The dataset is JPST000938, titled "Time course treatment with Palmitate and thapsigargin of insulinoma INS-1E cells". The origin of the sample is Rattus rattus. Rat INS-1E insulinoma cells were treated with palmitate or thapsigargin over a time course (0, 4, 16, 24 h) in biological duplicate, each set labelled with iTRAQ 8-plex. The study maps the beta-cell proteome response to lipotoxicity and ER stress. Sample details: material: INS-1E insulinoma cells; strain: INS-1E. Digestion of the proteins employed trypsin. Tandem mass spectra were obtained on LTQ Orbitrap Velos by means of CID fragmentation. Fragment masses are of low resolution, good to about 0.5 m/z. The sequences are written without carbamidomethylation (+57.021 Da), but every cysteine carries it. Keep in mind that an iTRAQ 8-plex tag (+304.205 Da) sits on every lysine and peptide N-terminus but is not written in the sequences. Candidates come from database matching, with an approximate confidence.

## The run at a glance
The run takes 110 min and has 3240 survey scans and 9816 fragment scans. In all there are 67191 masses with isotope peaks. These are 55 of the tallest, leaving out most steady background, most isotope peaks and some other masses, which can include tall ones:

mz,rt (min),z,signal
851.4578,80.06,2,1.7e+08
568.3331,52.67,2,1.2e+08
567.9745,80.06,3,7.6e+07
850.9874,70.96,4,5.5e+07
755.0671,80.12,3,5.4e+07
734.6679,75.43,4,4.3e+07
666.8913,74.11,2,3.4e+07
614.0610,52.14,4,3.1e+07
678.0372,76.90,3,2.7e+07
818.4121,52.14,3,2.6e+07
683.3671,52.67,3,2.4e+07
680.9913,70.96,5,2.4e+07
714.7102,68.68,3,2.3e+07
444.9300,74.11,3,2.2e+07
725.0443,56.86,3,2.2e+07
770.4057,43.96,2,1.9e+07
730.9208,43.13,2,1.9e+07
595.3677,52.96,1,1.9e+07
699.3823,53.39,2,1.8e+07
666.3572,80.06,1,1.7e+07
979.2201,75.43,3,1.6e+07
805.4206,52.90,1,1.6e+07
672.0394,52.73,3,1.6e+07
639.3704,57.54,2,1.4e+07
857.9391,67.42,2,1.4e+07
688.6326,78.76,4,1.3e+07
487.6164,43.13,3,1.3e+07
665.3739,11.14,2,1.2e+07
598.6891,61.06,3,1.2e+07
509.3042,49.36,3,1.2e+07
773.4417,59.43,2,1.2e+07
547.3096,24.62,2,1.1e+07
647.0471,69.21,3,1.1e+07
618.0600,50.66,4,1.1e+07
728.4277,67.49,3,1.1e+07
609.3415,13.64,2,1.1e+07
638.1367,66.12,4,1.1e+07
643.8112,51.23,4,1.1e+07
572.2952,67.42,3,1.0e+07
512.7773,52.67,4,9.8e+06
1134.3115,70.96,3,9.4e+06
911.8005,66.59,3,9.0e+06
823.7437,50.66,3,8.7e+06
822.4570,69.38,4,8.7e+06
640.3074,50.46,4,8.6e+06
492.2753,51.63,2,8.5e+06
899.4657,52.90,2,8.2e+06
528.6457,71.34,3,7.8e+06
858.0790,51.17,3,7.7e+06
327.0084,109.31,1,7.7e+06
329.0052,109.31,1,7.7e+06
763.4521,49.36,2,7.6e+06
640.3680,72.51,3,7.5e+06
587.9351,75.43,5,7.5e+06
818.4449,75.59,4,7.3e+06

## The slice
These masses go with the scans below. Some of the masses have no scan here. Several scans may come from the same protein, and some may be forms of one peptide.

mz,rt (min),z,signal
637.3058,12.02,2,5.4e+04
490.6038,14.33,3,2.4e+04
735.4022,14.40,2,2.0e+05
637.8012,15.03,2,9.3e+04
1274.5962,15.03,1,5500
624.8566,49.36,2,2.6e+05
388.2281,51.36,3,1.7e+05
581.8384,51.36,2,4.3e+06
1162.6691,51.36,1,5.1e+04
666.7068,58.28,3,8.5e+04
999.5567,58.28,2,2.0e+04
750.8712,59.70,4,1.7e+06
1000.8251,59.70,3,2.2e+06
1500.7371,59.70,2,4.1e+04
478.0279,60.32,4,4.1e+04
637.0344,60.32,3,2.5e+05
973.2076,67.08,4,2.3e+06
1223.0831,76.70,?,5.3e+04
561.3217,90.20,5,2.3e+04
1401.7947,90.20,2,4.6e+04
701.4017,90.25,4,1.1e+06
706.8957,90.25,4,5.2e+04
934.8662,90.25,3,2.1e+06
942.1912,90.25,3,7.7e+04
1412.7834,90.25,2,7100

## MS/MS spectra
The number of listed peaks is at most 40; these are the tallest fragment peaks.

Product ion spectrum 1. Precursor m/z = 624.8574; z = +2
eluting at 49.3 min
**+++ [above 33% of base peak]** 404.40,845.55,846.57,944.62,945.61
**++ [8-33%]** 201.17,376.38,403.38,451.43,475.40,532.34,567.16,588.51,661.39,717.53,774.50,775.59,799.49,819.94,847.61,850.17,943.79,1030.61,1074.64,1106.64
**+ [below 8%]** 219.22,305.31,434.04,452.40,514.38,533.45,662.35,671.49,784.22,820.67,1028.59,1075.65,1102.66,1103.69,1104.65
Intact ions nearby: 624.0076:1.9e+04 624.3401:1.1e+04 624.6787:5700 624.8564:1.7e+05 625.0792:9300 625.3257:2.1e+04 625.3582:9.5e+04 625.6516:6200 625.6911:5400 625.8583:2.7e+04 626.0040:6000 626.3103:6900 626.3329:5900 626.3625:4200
Identified fragments: 403.38 is y3 | 532.34 is y4 | 661.39 is y5 | 774.50 is y6 | 845.55 is y7 | 404.40 is b1 | 475.40 is b2 | 588.51 is b3 | 717.53 is b4 | 1074.64 is b7 | 514.38 is y4-18 | 376.38 is a1 | 533.45 is y4 isotope | 662.35 is y5 isotope | 775.59 is y6 isotope | 1075.65 is b7 isotope
Rank 1: VALEEVER 99%

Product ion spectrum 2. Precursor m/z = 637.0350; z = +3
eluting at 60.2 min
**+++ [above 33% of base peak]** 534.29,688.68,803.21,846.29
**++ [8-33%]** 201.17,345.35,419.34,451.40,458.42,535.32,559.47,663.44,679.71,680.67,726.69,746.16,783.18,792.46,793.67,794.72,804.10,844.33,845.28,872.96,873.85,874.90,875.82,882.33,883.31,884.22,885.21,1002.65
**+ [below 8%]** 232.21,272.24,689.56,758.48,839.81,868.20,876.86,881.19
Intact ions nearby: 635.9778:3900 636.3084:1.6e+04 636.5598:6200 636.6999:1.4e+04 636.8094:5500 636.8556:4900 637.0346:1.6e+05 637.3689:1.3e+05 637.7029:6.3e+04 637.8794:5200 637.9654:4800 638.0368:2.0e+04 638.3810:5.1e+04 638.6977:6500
Identified fragments: 232.21 is y2 | 345.35 is y3 | 458.42 is y4 | 559.47 is y7^2+ | 688.68 is y9^2+ | 746.16 is y10^2+ | 419.34 is b1 | 534.29 is b2 | 663.44 is b3 | 792.46 is b4 | 726.69 is b7^2+ | 783.18 is b8^2+ | 839.81 is b9^2+ | 868.20 is b10^2+ | 679.71 is y9-18^2+ | 535.32 is b2 isotope
Rank 1: NDEELNKLLGR 99%

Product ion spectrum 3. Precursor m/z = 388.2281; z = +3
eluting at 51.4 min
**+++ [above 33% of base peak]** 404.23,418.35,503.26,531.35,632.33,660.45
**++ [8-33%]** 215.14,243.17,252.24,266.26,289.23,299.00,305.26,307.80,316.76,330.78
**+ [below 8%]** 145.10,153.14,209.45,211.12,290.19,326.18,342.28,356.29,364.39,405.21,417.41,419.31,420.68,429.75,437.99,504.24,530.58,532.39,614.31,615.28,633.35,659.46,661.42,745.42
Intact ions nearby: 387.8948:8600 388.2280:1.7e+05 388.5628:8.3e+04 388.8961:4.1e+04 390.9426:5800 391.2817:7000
Identified fragments: 289.23 is y2 | 404.23 is y3 | 503.26 is y4 | 252.24 is y4^2+ | 632.33 is y5 | 316.76 is y5^2+ | 745.42 is y6 | 418.35 is b1 | 531.35 is b2 | 266.26 is b2^2+ | 660.45 is b3 | 330.78 is b3^2+ | 437.99 is b5^2+ | 243.17 is y4-18^2+ | 614.31 is y5-18 | 307.80 is y5-18^2+ | 405.21 is y3 isotope | 419.31 is b1 isotope | 504.24 is y4 isotope | 532.39 is b2 isotope | 633.35 is y5 isotope | 661.42 is b3 isotope
Rank 1: LLEVDNR 99%

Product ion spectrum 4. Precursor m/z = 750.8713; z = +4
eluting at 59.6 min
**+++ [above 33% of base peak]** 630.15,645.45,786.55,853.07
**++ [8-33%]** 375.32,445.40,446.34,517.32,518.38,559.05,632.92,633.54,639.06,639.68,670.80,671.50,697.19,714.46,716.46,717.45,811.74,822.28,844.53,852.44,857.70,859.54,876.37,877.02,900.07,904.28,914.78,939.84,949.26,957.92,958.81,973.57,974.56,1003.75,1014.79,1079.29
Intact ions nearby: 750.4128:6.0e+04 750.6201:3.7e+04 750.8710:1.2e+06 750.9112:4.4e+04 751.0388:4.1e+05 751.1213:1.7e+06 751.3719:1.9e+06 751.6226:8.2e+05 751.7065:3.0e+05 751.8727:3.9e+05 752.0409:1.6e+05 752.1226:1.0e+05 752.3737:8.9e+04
Identified fragments: 375.32 is y3 | 446.34 is y4 | 517.32 is y5 | 645.45 is y6 | 716.46 is y7 | 844.53 is y8 | 973.57 is y9 | 630.15 is b9^2+ | 786.55 is b12^2+ | 822.28 is b13^2+ | 857.70 is b14^2+ | 914.78 is b15^2+ | 957.92 is b16^2+ | 1014.79 is b17^2+ | 1079.29 is b18^2+ | 949.26 is b16-18^2+ | 518.38 is y5 isotope | 717.45 is y7 isotope | 974.56 is y9 isotope
Rank 1: M[+15.9949]AEIGEHVAPSEAANSLEQAQAAAER 99%

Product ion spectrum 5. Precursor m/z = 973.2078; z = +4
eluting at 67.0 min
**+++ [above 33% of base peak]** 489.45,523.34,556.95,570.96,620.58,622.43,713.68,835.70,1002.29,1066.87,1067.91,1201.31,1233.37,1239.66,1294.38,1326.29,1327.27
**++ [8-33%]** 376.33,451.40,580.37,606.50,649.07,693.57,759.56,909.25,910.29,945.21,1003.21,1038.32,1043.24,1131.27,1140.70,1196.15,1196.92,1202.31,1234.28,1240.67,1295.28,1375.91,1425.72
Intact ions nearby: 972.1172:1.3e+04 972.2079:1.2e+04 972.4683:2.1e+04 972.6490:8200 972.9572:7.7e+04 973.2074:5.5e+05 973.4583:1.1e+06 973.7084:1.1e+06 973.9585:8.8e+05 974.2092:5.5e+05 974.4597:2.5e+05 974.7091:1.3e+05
Identified fragments: no assignments
Rank 1: unknown

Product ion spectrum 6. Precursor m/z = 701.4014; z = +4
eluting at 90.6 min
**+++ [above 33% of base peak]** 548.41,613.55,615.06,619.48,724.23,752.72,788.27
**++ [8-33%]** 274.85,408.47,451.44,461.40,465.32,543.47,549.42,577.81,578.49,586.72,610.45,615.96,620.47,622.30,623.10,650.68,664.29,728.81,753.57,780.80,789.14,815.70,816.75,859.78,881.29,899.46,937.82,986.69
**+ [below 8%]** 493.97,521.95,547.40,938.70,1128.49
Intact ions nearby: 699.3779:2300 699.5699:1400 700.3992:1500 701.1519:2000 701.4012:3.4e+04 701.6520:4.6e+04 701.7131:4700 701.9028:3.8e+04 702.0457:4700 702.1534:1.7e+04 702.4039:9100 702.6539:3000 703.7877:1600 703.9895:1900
Identified fragments: 451.44 is y1 | 548.41 is y2 | 274.85 is y2^2+ | 619.48 is y3 | 815.70 is y5 | 408.47 is y5^2+ | 465.32 is y6^2+ | 521.95 is y7^2+ | 615.06 is y9^2+ | 650.68 is y10^2+ | 724.23 is y11^2+ | 780.80 is y12^2+ | 859.78 is y14^2+ | 461.40 is b2 | 986.69 is b7 | 493.97 is b7^2+ | 543.47 is b8^2+ | 752.72 is b12^2+ | 788.27 is b13^2+ | 881.29 is b15^2+ | 937.82 is b16^2+ | 1128.49 is b20^2+ | 549.42 is y2 isotope | 620.47 is y3 isotope
Rank 1: GVPVAEEVSALFAGELNPVAPK 99%

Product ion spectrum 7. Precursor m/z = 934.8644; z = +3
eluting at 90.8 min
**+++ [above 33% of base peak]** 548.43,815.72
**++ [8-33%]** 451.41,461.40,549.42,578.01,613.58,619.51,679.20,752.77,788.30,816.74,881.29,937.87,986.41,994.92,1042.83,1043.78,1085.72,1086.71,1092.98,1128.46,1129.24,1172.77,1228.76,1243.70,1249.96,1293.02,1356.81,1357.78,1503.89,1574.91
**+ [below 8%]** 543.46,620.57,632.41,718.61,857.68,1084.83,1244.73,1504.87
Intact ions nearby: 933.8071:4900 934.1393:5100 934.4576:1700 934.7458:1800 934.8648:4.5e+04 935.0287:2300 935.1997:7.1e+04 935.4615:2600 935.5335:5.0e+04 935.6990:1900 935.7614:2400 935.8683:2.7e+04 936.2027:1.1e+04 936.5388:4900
The same neutral mass as scan 6, in a different charge state and at about the same time. The peaks in common include scan 6's b13^2+, b15^2+, b16^2+, b20^2+, y1, y2, y3 and y5.
Identified fragments: 451.41 is y1 | 548.43 is y2 | 619.51 is y3 | 718.61 is y4 | 815.72 is y5 | 1042.83 is y7 | 1228.76 is y9 | 461.40 is b2 | 857.68 is b6 | 1085.72 is b8 | 543.46 is b8^2+ | 1172.77 is b9 | 1243.70 is b10 | 1356.81 is b11 | 679.20 is b11^2+ | 1503.89 is b12 | 752.77 is b12^2+ | 1574.91 is b13 | 788.30 is b13^2+ | 881.29 is b15^2+ | 937.87 is b16^2+ | 994.92 is b17^2+ | 1092.98 is b19^2+ | 1128.46 is b20^2+ | 549.42 is y2 isotope | 620.57 is y3 isotope | 1043.78 is y7 isotope | 1086.71 is b8 isotope | 1244.73 is b10 isotope | 1357.78 is b11 isotope | 1504.87 is b12 isotope
Rank 1: GVPVAEEVSALFAGELNPVAPK 99%

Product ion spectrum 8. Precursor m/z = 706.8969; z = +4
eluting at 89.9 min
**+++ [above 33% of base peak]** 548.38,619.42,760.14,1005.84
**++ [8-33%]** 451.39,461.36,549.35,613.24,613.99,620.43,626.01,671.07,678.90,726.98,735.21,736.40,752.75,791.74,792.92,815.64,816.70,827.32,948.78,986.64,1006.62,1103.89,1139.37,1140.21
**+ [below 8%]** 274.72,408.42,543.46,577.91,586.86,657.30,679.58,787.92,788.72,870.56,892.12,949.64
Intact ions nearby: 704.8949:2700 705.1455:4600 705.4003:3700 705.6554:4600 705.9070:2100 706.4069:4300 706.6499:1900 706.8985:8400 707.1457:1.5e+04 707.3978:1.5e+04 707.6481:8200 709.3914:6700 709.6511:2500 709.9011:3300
Compared with scan 6, this peptide measures about 21.98 Da heavier. Recurring here: that scan's b12^2+, b13^2+, y1, y2, y2^2+, y3, y5 and y5^2+. Shifted by that mass, divided by the ion's charge: that scan's b15^2+ to 892.12, b16^2+ to 948.78, b20^2+ to 1139.37, y9^2+ to 626.01, y11^2+ to 735.21.
Identified fragments: 451.39 is y1 | 548.38 is y2 | 274.72 is y2^2+ | 619.42 is y3 | 815.64 is y5 | 408.42 is y5^2+ | 626.01 is y9^2+ | 735.21 is y11^2+ | 791.74 is y12^2+ | 827.32 is y13^2+ | 870.56 is y14^2+ | 461.36 is b2 | 986.64 is b7 | 543.46 is b8^2+ | 586.86 is b9^2+ | 678.90 is b11^2+ | 752.75 is b12^2+ | 787.92 is b13^2+ | 892.12 is b15^2+ | 948.78 is b16^2+ | 1005.84 is b17^2+ | 1103.89 is b19^2+ | 1139.37 is b20^2+ | 549.35 is y2 isotope | 620.43 is y3 isotope
Rank 1: GVPVAEEVSALFAGELNPVAPK and a sodium ion in place of a proton (+21.982 Da), position not fixed by the fragments 90%

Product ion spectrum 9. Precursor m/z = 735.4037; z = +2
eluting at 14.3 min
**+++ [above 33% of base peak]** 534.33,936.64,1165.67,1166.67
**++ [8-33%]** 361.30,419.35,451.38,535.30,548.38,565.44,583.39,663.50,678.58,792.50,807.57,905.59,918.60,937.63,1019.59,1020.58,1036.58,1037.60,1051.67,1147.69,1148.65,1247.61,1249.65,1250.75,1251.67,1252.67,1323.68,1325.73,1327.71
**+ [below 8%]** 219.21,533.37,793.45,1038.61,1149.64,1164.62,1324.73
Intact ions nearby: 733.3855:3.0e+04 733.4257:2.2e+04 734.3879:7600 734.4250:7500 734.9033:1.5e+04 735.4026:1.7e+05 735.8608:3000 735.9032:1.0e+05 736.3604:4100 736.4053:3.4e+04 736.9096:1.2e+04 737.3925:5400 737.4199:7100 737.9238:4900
Against scan 2, this peptide measures about 439.29 Da lighter. Shared peaks include scan 2's b1, b2, b3 and b4.
Identified fragments: 451.38 is y1 | 565.44 is y2 | 678.58 is y3 | 807.57 is y4 | 936.64 is y5 | 1051.67 is y6 | 419.35 is b1 | 534.33 is b2 | 663.50 is b3 | 792.50 is b4 | 905.59 is b5 | 1019.59 is b6 | 548.38 is y2-17 | 918.60 is y5-18 | 535.30 is b2 isotope | 793.45 is b4 isotope | 937.63 is y5 isotope | 1020.58 is b6 isotope
Rank 1: NDEELNK 99%

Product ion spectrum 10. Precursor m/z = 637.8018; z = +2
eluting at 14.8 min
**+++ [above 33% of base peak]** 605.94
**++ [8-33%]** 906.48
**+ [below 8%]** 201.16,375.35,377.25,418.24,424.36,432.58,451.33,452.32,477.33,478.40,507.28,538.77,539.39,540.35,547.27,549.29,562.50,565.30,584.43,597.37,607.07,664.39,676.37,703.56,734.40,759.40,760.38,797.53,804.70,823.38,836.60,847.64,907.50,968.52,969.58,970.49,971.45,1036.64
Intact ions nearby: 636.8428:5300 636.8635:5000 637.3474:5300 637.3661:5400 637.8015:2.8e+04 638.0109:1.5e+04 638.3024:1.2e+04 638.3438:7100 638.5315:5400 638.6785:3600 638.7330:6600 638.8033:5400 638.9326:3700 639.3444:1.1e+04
Identified fragments: 418.24 is y3 | 547.27 is y4 | 676.37 is y5 | 823.38 is y6 | 452.32 is b1 | 971.45 is b5 | 424.36 is a1
Rank 1: FM[+15.9949]EENER 90%

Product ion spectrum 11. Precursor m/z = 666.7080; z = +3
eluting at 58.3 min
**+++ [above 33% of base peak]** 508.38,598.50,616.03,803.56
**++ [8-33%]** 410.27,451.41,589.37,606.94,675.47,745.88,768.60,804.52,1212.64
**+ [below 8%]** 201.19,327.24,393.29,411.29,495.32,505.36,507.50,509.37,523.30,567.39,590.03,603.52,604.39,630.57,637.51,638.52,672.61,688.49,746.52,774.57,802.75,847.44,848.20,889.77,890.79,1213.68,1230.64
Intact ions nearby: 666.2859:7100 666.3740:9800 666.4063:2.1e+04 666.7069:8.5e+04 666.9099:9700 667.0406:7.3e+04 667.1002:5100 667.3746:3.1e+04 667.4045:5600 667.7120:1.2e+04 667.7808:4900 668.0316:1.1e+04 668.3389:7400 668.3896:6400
Identified fragments: 451.41 is y1 | 508.38 is y2 | 768.60 is y4 | 598.50 is y9^2+ | 505.36 is b2 | 604.39 is b3 | 675.47 is b4 | 803.56 is b5 | 1230.64 is b10 | 616.03 is b10^2+ | 672.61 is b11^2+ | 745.88 is b12^2+ | 774.57 is b13^2+ | 637.51 is y3-18 | 638.52 is y3-17 | 589.37 is y9-18^2+ | 1212.64 is b10-18 | 606.94 is b10-18^2+ | 509.37 is y2 isotope | 804.52 is b5 isotope
Rank 1: AEVAQPGGDTIFGK 99%

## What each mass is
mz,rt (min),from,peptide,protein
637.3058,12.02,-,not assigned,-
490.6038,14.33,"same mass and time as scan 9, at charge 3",NDEELNK,Histone H2A type 1-C (P0C169) (or a close relative)
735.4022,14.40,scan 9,NDEELNK,Histone H2A type 1-C (P0C169) (or a close relative)
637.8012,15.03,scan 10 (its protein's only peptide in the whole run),FM[+15.9949]EENER,Bcap29 (rests on one peptide)
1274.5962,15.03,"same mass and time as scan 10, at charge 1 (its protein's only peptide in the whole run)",FM[+15.9949]EENER,Bcap29 (rests on one peptide)
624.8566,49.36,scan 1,VALEEVER,Plec
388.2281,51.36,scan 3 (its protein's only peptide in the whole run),LLEVDNR,Mt-co2 (rests on one peptide)
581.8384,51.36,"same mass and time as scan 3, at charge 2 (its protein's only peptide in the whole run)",LLEVDNR,Mt-co2 (rests on one peptide)
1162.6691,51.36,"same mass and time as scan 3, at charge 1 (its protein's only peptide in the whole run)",LLEVDNR,Mt-co2 (rests on one peptide)
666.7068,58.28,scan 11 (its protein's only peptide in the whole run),AEVAQPGGDTIFGK,Hint1l2 (rests on one peptide)
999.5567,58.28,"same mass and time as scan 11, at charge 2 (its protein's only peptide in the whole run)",AEVAQPGGDTIFGK,Hint1l2 (rests on one peptide)
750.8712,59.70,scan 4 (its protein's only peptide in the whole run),M[+15.9949]AEIGEHVAPSEAANSLEQAQAAAER,Cad (rests on one peptide)
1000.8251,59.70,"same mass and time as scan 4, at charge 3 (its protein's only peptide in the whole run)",M[+15.9949]AEIGEHVAPSEAANSLEQAQAAAER,Cad (rests on one peptide)
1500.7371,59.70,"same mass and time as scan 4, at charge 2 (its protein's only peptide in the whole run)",M[+15.9949]AEIGEHVAPSEAANSLEQAQAAAER,Cad (rests on one peptide)
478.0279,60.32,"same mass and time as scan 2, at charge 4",NDEELNKLLGR,Histone H2A type 1-C (P0C169) (or a close relative)
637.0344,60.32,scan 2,NDEELNKLLGR,Histone H2A type 1-C (P0C169) (or a close relative)
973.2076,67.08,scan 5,not assigned,-
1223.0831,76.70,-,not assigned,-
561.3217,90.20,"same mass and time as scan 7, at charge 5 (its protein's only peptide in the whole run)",GVPVAEEVSALFAGELNPVAPK,Ap3d1 (rests on one peptide)
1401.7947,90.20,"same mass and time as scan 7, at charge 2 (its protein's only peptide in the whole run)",GVPVAEEVSALFAGELNPVAPK,Ap3d1 (rests on one peptide)
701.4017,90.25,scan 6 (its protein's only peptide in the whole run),GVPVAEEVSALFAGELNPVAPK,Ap3d1 (rests on one peptide)
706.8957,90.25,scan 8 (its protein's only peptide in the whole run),GVPVAEEVSALFAGELNPVAPK with a sodium ion in place of a proton (+21.982 Da) (unlocalised),Ap3d1 (rests on one peptide)
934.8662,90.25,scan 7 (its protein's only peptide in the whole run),GVPVAEEVSALFAGELNPVAPK,Ap3d1 (rests on one peptide)
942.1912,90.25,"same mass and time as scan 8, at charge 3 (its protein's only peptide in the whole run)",GVPVAEEVSALFAGELNPVAPK + a sodium ion in place of a proton (+21.982 Da) (site open),Ap3d1 (rests on one peptide)
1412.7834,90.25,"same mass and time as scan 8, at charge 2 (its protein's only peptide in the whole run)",GVPVAEEVSALFAGELNPVAPK with a sodium ion in place of a proton (+21.982 Da) (unlocalised),Ap3d1 (rests on one peptide)

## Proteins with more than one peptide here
- Scans 2 and 9: 2 peptides of Histone H2A type 1-C (P0C169, Rattus norvegicus). These scans cover residues 90-100 of its 130 residues. Each could also come from a close relative.